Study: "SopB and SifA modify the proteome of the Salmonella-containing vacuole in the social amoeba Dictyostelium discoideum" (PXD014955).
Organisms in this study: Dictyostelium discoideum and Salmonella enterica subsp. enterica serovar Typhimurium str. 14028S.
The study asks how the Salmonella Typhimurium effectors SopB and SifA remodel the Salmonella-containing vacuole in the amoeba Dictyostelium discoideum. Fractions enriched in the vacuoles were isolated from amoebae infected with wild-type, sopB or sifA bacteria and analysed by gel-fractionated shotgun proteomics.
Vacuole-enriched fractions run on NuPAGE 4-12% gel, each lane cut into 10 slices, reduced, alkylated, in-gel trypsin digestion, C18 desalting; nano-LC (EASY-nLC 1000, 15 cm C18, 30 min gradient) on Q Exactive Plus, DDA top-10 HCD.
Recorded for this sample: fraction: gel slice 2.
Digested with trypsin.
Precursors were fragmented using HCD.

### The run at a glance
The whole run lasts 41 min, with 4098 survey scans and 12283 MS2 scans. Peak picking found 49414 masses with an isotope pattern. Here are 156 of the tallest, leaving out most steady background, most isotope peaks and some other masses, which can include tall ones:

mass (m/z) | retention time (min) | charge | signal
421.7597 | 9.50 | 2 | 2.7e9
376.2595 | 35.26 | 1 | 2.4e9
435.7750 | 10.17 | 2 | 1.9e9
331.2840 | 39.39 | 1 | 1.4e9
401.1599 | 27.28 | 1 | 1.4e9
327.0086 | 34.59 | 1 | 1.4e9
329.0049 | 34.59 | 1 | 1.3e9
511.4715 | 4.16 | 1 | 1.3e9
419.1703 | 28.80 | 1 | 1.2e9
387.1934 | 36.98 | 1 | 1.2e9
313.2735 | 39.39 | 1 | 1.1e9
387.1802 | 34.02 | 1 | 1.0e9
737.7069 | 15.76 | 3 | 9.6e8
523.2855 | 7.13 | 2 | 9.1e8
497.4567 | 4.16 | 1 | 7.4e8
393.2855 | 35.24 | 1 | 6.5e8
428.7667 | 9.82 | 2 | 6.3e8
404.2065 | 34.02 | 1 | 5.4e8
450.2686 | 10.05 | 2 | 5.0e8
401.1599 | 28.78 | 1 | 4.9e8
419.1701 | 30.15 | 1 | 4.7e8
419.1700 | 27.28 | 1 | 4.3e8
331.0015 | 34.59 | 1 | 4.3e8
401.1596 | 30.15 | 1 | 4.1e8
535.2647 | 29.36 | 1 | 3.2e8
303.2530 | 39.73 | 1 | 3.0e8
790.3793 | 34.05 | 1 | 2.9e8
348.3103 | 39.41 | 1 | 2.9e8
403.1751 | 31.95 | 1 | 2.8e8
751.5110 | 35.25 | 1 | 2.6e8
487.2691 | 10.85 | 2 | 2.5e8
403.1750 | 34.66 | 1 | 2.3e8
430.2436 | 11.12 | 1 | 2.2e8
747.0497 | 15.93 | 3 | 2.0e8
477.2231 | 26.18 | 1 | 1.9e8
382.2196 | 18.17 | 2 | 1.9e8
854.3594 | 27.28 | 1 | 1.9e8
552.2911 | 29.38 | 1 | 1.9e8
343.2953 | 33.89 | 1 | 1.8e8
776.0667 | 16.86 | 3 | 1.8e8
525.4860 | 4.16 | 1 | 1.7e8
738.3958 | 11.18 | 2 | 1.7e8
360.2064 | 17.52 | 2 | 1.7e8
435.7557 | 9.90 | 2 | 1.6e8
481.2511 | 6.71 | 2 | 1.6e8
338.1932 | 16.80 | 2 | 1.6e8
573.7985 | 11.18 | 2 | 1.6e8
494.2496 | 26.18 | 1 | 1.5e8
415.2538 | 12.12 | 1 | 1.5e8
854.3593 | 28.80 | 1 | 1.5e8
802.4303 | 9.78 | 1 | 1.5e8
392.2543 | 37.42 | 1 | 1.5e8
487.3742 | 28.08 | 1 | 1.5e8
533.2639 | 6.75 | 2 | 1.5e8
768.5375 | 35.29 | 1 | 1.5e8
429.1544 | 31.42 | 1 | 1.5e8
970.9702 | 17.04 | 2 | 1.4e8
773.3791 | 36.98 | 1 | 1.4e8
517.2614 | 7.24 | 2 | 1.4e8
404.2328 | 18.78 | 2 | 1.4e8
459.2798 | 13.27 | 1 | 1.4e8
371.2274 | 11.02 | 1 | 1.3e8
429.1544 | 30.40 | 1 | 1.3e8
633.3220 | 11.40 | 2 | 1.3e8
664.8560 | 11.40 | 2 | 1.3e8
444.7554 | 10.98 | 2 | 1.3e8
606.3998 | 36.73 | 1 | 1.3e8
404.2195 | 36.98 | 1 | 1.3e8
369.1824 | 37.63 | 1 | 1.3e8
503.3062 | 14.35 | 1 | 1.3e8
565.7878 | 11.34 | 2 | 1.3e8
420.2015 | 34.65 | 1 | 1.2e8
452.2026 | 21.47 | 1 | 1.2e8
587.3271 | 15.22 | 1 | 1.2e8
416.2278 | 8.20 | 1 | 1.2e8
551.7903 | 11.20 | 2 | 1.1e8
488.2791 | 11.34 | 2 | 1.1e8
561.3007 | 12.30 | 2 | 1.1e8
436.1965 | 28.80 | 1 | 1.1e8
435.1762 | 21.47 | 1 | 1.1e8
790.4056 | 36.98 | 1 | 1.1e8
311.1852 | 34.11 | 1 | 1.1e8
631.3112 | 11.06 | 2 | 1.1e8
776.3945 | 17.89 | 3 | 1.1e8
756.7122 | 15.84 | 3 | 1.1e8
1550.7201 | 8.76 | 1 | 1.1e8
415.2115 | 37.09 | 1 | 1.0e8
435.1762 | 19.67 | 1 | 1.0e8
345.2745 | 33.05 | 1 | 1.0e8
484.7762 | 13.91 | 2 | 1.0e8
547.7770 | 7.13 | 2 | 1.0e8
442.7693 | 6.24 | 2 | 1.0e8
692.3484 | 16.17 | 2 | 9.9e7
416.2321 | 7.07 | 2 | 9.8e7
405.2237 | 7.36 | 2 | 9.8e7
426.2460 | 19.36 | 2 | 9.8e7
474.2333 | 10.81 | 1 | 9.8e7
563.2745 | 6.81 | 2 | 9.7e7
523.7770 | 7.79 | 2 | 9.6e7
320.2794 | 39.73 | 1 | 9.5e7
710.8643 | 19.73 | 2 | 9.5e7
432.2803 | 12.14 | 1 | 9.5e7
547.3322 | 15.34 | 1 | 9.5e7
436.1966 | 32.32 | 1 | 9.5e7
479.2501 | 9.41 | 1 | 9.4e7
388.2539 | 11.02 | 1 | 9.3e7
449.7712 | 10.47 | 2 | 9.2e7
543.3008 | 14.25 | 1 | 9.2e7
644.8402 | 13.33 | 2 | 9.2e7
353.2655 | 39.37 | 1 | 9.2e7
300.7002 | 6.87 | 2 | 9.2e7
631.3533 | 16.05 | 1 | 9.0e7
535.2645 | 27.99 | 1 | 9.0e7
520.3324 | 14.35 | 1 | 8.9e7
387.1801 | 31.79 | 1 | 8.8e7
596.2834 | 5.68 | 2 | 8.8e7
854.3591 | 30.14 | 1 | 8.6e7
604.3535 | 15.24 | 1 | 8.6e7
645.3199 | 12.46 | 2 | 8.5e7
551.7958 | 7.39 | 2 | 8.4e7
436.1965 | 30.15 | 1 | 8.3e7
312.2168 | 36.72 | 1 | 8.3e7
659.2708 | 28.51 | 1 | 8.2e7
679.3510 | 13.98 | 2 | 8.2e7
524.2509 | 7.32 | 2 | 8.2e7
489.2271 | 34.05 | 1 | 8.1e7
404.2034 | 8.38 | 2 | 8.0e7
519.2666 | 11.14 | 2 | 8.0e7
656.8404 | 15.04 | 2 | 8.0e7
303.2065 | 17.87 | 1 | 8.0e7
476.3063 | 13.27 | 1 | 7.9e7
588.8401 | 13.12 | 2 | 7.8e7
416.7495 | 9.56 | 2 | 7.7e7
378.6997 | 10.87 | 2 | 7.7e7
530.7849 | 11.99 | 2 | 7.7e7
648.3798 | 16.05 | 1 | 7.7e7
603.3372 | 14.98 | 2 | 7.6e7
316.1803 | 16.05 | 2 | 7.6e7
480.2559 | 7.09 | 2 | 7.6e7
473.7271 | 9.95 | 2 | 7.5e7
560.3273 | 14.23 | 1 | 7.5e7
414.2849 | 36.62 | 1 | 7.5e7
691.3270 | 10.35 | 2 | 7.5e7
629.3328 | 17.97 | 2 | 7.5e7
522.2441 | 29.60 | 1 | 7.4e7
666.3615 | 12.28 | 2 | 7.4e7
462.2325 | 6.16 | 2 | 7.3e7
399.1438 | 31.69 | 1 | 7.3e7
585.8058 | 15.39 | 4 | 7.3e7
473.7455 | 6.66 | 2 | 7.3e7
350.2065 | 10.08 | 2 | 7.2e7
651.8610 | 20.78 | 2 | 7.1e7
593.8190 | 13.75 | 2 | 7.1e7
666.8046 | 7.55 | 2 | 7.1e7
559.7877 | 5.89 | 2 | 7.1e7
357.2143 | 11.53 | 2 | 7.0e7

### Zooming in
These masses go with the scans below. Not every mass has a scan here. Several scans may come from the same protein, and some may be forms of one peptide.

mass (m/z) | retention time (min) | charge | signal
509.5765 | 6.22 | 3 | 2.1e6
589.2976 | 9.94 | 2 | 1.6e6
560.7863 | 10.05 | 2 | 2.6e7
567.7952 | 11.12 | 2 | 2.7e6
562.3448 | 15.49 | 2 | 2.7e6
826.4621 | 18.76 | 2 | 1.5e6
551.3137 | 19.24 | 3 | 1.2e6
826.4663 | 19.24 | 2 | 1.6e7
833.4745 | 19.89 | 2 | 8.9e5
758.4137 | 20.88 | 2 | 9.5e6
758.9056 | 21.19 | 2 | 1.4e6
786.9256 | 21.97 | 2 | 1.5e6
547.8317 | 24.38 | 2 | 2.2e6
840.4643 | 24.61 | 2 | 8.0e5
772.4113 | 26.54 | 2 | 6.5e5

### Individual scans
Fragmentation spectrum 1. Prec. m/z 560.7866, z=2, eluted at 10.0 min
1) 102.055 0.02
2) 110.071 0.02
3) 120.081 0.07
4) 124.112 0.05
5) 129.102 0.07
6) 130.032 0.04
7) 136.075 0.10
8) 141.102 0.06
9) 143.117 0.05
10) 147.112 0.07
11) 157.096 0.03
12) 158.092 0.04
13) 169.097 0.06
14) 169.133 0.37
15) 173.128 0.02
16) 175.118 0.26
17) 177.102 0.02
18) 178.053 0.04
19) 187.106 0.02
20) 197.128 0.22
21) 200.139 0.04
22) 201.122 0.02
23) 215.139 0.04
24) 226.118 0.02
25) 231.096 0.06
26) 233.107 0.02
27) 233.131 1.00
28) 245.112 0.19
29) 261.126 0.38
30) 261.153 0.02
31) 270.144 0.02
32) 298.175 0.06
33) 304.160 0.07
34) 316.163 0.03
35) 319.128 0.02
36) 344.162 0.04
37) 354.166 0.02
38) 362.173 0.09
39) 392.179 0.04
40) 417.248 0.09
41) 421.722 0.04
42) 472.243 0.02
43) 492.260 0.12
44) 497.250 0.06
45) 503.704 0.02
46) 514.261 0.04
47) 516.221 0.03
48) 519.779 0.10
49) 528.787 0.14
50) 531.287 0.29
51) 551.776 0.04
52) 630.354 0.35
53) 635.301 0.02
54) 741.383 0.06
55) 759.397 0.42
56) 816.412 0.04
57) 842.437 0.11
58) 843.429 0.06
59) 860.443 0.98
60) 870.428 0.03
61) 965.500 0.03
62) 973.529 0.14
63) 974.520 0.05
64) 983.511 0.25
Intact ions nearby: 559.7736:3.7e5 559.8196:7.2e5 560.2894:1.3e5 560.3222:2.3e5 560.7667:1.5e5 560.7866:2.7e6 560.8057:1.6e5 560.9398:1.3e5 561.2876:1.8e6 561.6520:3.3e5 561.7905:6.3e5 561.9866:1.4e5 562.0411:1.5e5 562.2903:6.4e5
Annotation:
102.055 → E immonium
158.092 → y1-NH3
175.118 → y1
197.128 → b2-CH4SO
215.139 → int LT
231.096 → int TE
233.131 → a2
261.126 → b2
298.175 → b3-CH4SO
304.160 → y2
344.162 → b3-H2O
362.173 → b3
417.248 → y3
421.722 → y7-H2O++
514.261 → y4-NH3
528.787 → p-CH4SO++
531.287 → y4
551.776 → p-H2O++
630.354 → y5
741.383 → y6-H2O
759.397 → y6
842.437 → y7-H2O
860.443 → y7
973.529 → y8
Top candidate: M[+15.9949]LTEVNIER - near certain
Protein: ATP synthase subunit alpha, mitochondrial (atp1, Q9XPJ9)

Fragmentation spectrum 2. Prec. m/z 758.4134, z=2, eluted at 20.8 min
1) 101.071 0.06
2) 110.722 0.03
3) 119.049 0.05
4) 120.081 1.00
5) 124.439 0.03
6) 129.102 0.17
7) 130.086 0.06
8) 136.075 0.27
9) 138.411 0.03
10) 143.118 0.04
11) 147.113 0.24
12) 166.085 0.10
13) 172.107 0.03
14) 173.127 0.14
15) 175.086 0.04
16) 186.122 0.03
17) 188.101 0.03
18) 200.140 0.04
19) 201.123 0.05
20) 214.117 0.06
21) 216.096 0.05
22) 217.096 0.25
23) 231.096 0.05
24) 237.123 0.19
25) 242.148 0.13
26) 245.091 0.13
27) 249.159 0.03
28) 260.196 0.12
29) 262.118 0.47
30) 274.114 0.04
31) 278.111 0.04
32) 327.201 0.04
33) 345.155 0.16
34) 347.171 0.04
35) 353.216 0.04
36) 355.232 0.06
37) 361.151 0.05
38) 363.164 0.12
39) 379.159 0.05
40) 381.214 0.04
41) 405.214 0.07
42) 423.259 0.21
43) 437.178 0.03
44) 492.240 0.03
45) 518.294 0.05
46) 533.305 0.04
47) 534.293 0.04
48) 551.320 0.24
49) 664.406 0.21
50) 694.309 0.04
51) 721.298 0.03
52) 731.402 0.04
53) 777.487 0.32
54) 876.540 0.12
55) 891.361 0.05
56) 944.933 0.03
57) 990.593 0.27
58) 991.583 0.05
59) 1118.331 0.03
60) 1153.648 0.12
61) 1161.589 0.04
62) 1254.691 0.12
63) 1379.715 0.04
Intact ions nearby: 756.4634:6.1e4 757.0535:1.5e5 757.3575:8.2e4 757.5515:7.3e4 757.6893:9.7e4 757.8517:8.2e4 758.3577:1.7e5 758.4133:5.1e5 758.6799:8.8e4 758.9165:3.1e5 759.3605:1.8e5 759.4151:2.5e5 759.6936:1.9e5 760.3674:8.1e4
Annotation:
101.071 → Q immonium
120.081 → F immonium
129.102 → y1-H2O
130.086 → y1-NH3
136.075 → Y immonium
147.113 → y1
186.122 → int NV-CO
188.101 → int NT-CO
214.117 → int NV
216.096 → int NT
242.148 → int LQ
245.091 → b2-NH3
260.196 → y2
262.118 → b2
278.111 → int YN
327.201 → int NVL
345.155 → b3-H2O
355.232 → int LLQ
361.151 → int NTY-H2O
363.164 → b3
379.159 → int NTY
405.214 → int LQY
423.259 → y3
518.294 → int LLQY
533.305 → y4-H2O
534.293 → y4-NH3
551.320 → y4
664.406 → y5
777.487 → y6
876.540 → y7
990.593 → y8
1153.648 → y9
1254.691 → y10
Top candidate: FNTYNVLLQYIK - near certain
Protein: ATP synthase subunit alpha, mitochondrial (atp1, Q9XPJ9)

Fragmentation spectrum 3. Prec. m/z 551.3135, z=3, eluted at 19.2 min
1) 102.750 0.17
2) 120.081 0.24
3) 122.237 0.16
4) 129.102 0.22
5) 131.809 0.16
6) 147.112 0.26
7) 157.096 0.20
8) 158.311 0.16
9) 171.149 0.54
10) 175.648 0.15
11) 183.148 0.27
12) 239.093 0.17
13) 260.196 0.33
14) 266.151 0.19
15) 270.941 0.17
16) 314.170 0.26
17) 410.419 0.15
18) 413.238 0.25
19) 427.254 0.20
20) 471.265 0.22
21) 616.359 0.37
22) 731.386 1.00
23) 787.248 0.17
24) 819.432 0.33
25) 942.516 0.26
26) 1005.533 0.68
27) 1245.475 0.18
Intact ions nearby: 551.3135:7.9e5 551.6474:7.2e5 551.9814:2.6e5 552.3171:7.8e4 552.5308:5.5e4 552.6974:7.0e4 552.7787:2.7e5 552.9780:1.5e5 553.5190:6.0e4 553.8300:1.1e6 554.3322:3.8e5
Annotation:
129.102 → y1-H2O
147.112 → y1
171.149 → a2
260.196 → y2
314.170 → b3
413.238 → b4
427.254 → int VDVL
471.265 → y9++
616.359 → y6
731.386 → y7
Top candidate: VVDVLGQPIDGLGELK - very likely
Protein: ATP synthase subunit alpha, mitochondrial (atp1, Q9XPJ9)

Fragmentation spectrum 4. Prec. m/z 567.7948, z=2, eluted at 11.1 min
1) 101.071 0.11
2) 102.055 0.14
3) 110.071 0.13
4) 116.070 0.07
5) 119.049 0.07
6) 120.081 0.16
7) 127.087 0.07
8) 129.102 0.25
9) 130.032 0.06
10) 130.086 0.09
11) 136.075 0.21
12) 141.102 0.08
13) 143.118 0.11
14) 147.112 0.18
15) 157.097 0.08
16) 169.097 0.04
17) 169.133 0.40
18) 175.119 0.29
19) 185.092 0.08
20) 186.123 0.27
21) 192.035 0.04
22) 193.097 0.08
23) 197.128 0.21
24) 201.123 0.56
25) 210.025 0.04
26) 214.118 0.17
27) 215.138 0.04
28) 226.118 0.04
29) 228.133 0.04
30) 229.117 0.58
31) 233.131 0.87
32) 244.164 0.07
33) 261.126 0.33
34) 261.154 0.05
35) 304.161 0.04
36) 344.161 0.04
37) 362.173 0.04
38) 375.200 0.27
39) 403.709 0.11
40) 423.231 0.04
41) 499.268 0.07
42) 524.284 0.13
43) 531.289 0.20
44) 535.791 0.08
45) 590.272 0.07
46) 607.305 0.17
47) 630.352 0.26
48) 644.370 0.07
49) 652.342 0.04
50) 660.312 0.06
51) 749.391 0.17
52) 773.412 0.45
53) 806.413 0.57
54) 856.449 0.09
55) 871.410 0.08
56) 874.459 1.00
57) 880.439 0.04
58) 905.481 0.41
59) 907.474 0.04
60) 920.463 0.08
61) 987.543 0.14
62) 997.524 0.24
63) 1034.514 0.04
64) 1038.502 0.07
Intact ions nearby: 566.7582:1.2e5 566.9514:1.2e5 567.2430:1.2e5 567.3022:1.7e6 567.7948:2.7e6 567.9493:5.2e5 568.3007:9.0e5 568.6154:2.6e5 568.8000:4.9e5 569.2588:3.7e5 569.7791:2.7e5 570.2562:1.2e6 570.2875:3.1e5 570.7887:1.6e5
Compared with scan 1, this peptide measures about 14.02 Da heavier. Shared peaks include that scan's b2, b3, y1, y2, y4 and y5. Shifted by that mass: that scan's y6 to 773.412, y7 to 874.459, y8 to 987.543.
Annotation:
102.055 → E immonium
175.119 → y1
197.128 → b2-CH4SO
233.131 → a2
261.126 → b2
304.161 → y2
344.161 → b3-H2O
362.173 → b3
531.289 → y4
535.791 → p-CH4SO++
630.352 → y5
773.412 → y6
856.449 → y7-H2O
874.459 → y7
987.543 → y8
Top candidate: M[+15.9949]LTE[+14.0157]VNIER - very likely
Protein: ATP synthase subunit alpha, mitochondrial (atp1, Q9XPJ9)

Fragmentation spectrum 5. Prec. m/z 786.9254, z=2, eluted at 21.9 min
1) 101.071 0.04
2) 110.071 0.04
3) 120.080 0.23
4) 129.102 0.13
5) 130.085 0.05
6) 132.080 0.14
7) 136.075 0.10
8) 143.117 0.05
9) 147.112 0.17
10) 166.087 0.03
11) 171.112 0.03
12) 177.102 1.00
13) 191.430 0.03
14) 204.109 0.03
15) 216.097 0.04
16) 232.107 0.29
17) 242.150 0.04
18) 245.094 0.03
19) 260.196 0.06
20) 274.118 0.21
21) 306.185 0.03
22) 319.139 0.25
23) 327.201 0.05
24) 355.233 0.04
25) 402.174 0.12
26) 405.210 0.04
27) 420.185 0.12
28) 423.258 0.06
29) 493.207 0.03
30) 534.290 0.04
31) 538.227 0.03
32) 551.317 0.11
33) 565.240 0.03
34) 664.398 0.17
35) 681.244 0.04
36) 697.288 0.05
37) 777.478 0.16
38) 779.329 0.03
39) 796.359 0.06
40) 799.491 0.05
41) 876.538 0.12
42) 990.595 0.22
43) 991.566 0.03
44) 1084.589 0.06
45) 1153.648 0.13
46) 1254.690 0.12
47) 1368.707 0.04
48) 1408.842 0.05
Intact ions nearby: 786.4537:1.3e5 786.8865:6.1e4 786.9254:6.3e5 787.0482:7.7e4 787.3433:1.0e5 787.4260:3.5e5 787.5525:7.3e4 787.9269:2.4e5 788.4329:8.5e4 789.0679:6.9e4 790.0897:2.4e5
Relative to scan 2, this peptide measures about 57.02 Da heavier. Recurring here: scan 2's y2, y3, y4, y5, y6, y8, y9 and y10. Moved by the same mass: scan 2's b2 to 319.139, b3 to 420.185.
Annotation:
101.071 → Q immonium
120.080 → F immonium
129.102 → y1-H2O
130.085 → y1-NH3
136.075 → Y immonium
147.112 → y1
177.102 → a1
216.097 → int NT
242.150 → int LQ
260.196 → y2
319.139 → b2
327.201 → int NVL
355.233 → int LLQ
402.174 → b3-H2O
405.210 → int LQY
420.185 → b3
423.258 → y3
534.290 → y4-NH3
551.317 → y4
565.240 → b4-H2O
664.398 → y5
697.288 → b5
777.478 → y6
779.329 → b6-NH3
796.359 → b6
990.595 → y8
1153.648 → y9
1254.690 → y10
Top candidate: [+57.0215]-FNTYNVLLQYIK - likely
Protein: ATP synthase subunit alpha, mitochondrial (atp1, Q9XPJ9), if the peptide is right

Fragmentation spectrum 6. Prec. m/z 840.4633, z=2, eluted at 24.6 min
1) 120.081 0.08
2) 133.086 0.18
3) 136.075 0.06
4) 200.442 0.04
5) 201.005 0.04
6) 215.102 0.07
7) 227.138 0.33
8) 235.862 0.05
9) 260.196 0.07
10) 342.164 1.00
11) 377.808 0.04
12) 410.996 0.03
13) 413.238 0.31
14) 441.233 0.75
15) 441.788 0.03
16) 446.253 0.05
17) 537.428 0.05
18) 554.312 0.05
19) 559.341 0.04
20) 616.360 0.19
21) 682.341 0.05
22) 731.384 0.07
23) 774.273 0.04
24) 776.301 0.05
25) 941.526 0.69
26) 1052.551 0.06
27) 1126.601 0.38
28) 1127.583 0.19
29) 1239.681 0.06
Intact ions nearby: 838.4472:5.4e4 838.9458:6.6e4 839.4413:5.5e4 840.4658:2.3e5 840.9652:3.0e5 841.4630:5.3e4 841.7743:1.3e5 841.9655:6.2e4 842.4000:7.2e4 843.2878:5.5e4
Compared with scan 3, the neutral mass is about 27.99 Da heavier. Shared peaks include that scan's y2, y6 and y7. Shifted by that mass: that scan's b3 to 342.164, b4 to 441.233.
Annotation:
215.102 → int VD
227.138 → b2
260.196 → y2
342.164 → b3
413.238 → a4
441.233 → b4
446.253 → y4
554.312 → b5
559.341 → y5
616.360 → y6
731.384 → y7
941.526 → y9
1052.551 → y10-NH3
1126.601 → y11
1239.681 → y12
Top candidate: [+27.9949]-VVDVLGQPIDGLGELK - very likely
Protein: ATP synthase subunit alpha, mitochondrial (atp1, Q9XPJ9)

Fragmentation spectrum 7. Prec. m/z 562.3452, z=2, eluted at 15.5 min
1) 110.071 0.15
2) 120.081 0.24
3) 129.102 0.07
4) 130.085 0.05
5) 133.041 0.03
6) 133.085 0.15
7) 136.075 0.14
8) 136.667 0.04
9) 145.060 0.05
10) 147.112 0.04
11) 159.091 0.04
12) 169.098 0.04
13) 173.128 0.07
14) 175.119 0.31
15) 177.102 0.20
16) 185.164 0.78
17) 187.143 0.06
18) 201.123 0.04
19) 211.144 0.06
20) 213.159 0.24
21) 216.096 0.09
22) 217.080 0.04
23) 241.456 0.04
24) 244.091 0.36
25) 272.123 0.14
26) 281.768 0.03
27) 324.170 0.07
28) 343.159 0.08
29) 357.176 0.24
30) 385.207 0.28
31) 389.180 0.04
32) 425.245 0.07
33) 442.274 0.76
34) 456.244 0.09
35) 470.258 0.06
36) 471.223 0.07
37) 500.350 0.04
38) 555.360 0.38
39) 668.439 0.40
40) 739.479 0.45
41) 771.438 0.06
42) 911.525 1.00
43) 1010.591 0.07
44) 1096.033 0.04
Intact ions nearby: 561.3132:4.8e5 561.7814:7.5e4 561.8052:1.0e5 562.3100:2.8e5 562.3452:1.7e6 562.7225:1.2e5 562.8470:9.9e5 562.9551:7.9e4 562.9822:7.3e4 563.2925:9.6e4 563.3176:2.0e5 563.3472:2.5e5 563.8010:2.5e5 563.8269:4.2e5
Annotation:
175.119 → y1
185.164 → a2
211.144 → int LP
213.159 → b2
216.096 → int D[+57.0215]A-CO
244.091 → int D[+57.0215]A
272.123 → int VD[+57.0215]
343.159 → int VD[+57.0215]A
357.176 → int D[+57.0215]AL
385.207 → b3
425.245 → y4-NH3
442.274 → y4
456.244 → b4
470.258 → int D[+57.0215]ALL
555.360 → y5
668.439 → y6
739.479 → y7
911.525 → y8
1010.591 → y9
Top candidate: IVD[+57.0215]ALLPIGR - very likely
Protein: ATP synthase subunit alpha, mitochondrial (atp1, Q9XPJ9)

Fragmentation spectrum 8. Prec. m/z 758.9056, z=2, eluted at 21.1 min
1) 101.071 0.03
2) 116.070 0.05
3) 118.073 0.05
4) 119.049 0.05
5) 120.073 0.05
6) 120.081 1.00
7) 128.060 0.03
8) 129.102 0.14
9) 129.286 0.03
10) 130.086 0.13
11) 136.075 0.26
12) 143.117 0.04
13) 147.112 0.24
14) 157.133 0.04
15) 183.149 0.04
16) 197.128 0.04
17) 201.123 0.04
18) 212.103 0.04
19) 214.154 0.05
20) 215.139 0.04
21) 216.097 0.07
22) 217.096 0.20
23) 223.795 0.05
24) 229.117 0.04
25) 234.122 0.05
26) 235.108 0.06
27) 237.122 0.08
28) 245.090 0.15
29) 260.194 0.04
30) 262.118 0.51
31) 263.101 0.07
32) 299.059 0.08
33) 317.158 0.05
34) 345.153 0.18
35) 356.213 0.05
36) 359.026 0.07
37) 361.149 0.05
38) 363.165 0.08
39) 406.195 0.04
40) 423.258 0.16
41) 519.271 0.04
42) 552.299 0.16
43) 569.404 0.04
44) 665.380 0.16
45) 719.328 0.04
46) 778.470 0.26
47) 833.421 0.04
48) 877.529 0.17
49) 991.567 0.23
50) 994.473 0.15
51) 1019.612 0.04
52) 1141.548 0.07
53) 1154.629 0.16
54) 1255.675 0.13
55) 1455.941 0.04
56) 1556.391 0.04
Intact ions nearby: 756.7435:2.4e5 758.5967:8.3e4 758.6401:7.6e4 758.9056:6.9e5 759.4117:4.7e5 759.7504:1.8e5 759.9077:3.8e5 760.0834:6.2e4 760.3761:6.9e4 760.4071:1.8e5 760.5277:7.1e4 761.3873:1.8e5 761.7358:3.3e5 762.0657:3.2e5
Compared with scan 2, the neutral mass is about 0.98 Da heavier. Shared peaks include that scan's b2, b3, y1, y2 and y3. Moved by the same mass: scan 2's y4 to 552.299, y5 to 665.380, y6 to 778.470, y7 to 877.529, y8 to 991.567.
Annotation:
120.081 → F immonium
129.102 → y1-H2O
130.086 → y1-NH3
136.075 → Y immonium
147.112 → y1
216.097 → int NT
234.122 → a2
245.090 → b2-NH3
260.194 → y2
262.118 → b2
345.153 → b3-H2O
356.213 → int LLQ[+0.9840]
363.165 → b3
406.195 → int LQ[+0.9840]Y
423.258 → y3
552.299 → y4
665.380 → y5
778.470 → y6
877.529 → y7
991.567 → y8
1154.629 → y9
1255.675 → y10
Top candidate: FNTYNVLLQ[+0.9840]YIK - near certain
Protein: ATP synthase subunit alpha, mitochondrial (atp1, Q9XPJ9)

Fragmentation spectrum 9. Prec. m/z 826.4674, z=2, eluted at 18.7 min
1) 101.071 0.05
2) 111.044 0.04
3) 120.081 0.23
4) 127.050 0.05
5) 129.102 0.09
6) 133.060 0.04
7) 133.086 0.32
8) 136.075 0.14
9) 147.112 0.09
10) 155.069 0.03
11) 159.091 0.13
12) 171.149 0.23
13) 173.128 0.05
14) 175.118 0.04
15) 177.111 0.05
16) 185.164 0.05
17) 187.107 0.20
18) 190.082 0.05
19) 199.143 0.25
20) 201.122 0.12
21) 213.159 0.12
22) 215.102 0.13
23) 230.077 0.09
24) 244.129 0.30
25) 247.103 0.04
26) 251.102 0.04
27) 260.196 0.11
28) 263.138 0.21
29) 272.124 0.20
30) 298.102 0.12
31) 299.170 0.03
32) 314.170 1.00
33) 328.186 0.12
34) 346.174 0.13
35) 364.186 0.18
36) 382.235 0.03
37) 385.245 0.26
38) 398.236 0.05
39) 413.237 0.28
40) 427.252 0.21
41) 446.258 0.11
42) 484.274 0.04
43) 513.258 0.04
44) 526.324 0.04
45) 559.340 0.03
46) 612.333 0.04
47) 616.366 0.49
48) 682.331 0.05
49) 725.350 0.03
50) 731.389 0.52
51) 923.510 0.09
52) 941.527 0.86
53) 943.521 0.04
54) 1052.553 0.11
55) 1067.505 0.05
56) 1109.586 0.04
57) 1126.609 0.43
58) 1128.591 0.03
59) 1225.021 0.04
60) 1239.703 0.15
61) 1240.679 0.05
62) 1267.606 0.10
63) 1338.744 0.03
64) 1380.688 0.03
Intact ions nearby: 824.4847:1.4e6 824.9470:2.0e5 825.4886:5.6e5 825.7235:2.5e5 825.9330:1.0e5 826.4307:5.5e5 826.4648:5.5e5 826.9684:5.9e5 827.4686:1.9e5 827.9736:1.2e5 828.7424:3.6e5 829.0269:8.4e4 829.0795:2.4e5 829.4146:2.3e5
Same neutral mass as scan 3, at another charge and at about the same time. The peaks in common include that scan's b3, b4, y1, y2, y6 and y7.
Annotation:
101.071 → Q immonium
129.102 → y1-H2O
147.112 → y1
171.149 → a2
185.164 → int VL-CO
187.107 → int VD-CO
199.143 → b2
213.159 → int VL
215.102 → int VD
260.196 → y2
299.170 → int LGQ
314.170 → b3
328.186 → int DVL
385.245 → a4
398.236 → int VLGQ
413.237 → b4
427.252 → int VDVL
446.258 → y4
526.324 → b5
559.340 → y5
616.366 → y6
731.389 → y7
923.510 → y9-H2O
941.527 → y9
1052.553 → y10-NH3
1109.586 → y11-NH3
1126.609 → y11
1239.703 → y12
1338.744 → y13
Top candidate: VVDVLGQPIDGLGELK - near certain
Protein: ATP synthase subunit alpha, mitochondrial (atp1, Q9XPJ9)

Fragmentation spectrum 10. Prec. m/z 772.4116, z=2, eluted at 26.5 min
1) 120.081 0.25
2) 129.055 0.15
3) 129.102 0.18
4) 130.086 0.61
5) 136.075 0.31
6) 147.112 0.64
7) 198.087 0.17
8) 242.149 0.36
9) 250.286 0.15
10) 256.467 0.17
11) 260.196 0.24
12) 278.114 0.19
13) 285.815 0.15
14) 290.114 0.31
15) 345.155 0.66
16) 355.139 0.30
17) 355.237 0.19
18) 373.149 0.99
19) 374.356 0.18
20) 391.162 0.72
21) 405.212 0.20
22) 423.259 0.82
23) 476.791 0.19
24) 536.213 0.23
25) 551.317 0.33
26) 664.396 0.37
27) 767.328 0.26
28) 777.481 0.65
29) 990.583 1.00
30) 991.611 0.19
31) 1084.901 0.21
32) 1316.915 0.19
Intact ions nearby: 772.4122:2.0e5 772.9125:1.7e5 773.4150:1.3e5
Against scan 2, the neutral mass is about 28.00 Da heavier. Shared peaks include that scan's y1, y2, y3, y4, y5, y6 and y8. Moved by the same mass: scan 2's b2 to 290.114, b3 to 391.162.
Annotation:
120.081 → F immonium
129.102 → y1-H2O
130.086 → y1-NH3
136.075 → Y immonium
147.112 → y1
242.149 → int LQ
260.196 → y2
278.114 → int YN
290.114 → b2
373.149 → b3-H2O
391.162 → b3
405.212 → int LQY
423.259 → y3
536.213 → b4-H2O
551.317 → y4
664.396 → y5
767.328 → b6
777.481 → y6
990.583 → y8
Top candidate: [+27.9949]-FNTYNVLLQYIK - very likely
Protein: ATP synthase subunit alpha, mitochondrial (atp1, Q9XPJ9)

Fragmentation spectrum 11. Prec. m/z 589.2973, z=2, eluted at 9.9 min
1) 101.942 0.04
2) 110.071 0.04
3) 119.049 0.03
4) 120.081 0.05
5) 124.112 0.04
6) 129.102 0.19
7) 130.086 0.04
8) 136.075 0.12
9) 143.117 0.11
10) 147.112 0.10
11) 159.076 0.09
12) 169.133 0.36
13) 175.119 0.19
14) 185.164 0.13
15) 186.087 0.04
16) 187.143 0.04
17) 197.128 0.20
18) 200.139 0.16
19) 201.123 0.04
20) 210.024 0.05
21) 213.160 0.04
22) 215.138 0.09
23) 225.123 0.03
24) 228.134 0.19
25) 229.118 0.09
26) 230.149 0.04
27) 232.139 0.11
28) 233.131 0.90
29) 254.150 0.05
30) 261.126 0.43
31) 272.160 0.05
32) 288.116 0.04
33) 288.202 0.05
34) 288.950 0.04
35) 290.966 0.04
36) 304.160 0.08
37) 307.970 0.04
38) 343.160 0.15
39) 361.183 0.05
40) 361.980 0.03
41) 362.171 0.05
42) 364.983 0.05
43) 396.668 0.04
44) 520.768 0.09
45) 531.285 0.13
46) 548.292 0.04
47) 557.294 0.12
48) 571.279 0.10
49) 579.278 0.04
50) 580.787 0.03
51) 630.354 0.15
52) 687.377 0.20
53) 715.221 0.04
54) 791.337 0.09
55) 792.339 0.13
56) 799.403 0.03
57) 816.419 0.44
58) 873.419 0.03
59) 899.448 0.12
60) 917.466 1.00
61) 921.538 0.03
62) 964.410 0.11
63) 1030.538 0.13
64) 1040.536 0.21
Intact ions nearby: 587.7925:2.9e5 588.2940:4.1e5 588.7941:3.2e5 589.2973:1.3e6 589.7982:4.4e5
Relative to scan 1, the neutral mass is about 57.02 Da heavier. Recurring here: that scan's b2, b3, y1, y2, y4 and y5. Moved by the same mass: that scan's y6 to 816.419, y7 to 917.466, y8 to 1030.538.
Annotation:
175.119 → y1
187.143 → int LT-CO
197.128 → b2-CH4SO
200.139 → int NI-CO
215.138 → int LT
228.134 → int NI
233.131 → a2
261.126 → b2
288.116 → int TE[+57.0215]
304.160 → y2
362.171 → b3
531.285 → y4
557.294 → p-CH4SO++
580.787 → p-NH3++
630.354 → y5
816.419 → y6
899.448 → y7-H2O
917.466 → y7
1030.538 → y8
Top candidate: M[+15.9949]LTE[+57.0215]VNIER - likely
Protein: ATP synthase subunit alpha, mitochondrial (atp1, Q9XPJ9), if the peptide is right

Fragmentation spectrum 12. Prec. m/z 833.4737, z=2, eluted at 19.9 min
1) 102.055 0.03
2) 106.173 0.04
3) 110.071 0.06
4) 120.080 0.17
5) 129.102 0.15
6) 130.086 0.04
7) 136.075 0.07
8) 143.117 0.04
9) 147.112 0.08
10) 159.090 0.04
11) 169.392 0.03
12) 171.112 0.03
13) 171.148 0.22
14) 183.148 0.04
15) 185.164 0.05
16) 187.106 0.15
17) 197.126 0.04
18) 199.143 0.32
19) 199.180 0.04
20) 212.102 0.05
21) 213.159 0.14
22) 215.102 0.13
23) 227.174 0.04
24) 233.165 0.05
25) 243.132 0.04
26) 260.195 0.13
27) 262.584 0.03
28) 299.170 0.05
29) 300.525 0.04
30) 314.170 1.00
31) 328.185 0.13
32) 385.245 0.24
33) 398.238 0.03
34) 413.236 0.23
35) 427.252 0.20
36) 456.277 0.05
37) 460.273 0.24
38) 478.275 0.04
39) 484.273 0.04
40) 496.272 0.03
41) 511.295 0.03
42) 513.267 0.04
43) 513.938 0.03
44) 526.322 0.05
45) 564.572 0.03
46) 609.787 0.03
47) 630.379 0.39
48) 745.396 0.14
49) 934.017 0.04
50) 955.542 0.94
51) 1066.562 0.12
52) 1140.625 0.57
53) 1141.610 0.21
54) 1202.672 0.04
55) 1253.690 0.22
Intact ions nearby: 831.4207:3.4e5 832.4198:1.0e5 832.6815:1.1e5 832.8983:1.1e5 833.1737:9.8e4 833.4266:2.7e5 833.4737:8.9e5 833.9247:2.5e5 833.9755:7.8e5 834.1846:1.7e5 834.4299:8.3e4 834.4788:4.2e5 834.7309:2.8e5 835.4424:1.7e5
Compared with scan 9, the neutral mass is about 14.01 Da heavier. Recurring here: that scan's b2, b3, b4, b5, y1 and y2. Shifted by that mass: scan 9's y4 to 460.273, y6 to 630.379, y7 to 745.396, y9 to 955.542, y11 to 1140.625.
Annotation:
129.102 → y1-H2O
130.086 → y1-NH3
143.117 → int LG-CO
147.112 → y1
171.112 → int LG
171.148 → a2
185.164 → int VL-CO
187.106 → int VD-CO
199.143 → b2
213.159 → int VL
215.102 → int VD
260.195 → y2
299.170 → int LGQ
314.170 → b3
328.185 → int DVL
385.245 → y3-H2O
398.238 → int VLGQ
413.236 → b4
427.252 → int VDVL
460.273 → y4
478.275 → y9++
496.272 → int PIDGL
526.322 → b5
630.379 → y6
745.396 → y7
955.542 → y9
1066.562 → y10-NH3
1140.625 → y11
1253.690 → y12
Top candidate: VVDVLGQPIDGLGE[+14.0157]LK - very likely
Protein: ATP synthase subunit alpha, mitochondrial (atp1, Q9XPJ9)

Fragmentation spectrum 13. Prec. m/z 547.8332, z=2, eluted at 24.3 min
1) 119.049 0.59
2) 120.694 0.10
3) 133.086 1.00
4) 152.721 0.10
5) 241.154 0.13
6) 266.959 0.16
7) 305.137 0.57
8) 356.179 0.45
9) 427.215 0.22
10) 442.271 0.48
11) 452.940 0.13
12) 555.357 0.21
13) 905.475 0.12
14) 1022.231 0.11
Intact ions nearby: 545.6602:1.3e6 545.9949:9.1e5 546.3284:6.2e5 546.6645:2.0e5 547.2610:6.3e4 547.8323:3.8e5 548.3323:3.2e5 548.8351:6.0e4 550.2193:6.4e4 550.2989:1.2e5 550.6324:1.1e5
Compared with scan 7, this peptide measures about 29.02 Da lighter. The peaks in common include scan 7's y4 and y5. Shifted by that mass: scan 7's b3 to 356.179, b4 to 427.215.
Annotation:
241.154 → b2
356.179 → b3
427.215 → b4
442.271 → y4
555.357 → y5
Top candidate: [+27.9949]-IVDALLPIGR - very likely
Protein: ATP synthase subunit alpha, mitochondrial (atp1, Q9XPJ9)

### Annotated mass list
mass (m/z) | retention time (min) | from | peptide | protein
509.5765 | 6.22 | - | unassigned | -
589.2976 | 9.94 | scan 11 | M[+15.9949]LTE[+57.0215]VNIER (uncertain) | atp1, if the peptide is right
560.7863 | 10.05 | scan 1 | M[+15.9949]LTEVNIER | atp1
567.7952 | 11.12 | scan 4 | M[+15.9949]LTE[+14.0157]VNIER | atp1
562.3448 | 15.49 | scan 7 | IVD[+57.0215]ALLPIGR | atp1
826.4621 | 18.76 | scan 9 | VVDVLGQPIDGLGELK | atp1
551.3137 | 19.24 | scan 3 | VVDVLGQPIDGLGELK | atp1
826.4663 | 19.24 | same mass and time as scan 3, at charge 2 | VVDVLGQPIDGLGELK | atp1
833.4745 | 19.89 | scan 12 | VVDVLGQPIDGLGE[+14.0157]LK | atp1
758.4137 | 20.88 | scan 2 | FNTYNVLLQYIK | atp1
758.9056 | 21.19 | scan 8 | FNTYNVLLQ[+0.9840]YIK | atp1
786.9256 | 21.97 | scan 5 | [+57.0215]-FNTYNVLLQYIK (uncertain) | atp1, if the peptide is right
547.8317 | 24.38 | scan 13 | [+27.9949]-IVDALLPIGR | atp1
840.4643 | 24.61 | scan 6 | [+27.9949]-VVDVLGQPIDGLGELK | atp1
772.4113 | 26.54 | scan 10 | [+27.9949]-FNTYNVLLQYIK | atp1

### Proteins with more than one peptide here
- Scans 1, 2, 3, 4, 6, 7, 8, 9, 10, 12 and 13: 4 peptides of ATP synthase subunit alpha, mitochondrial (atp1, Q9XPJ9). These scans cover residues 6-14, 17-28, 123-138 and 171-180 of its 519 residues. Scans 5 and 11 may belong here too.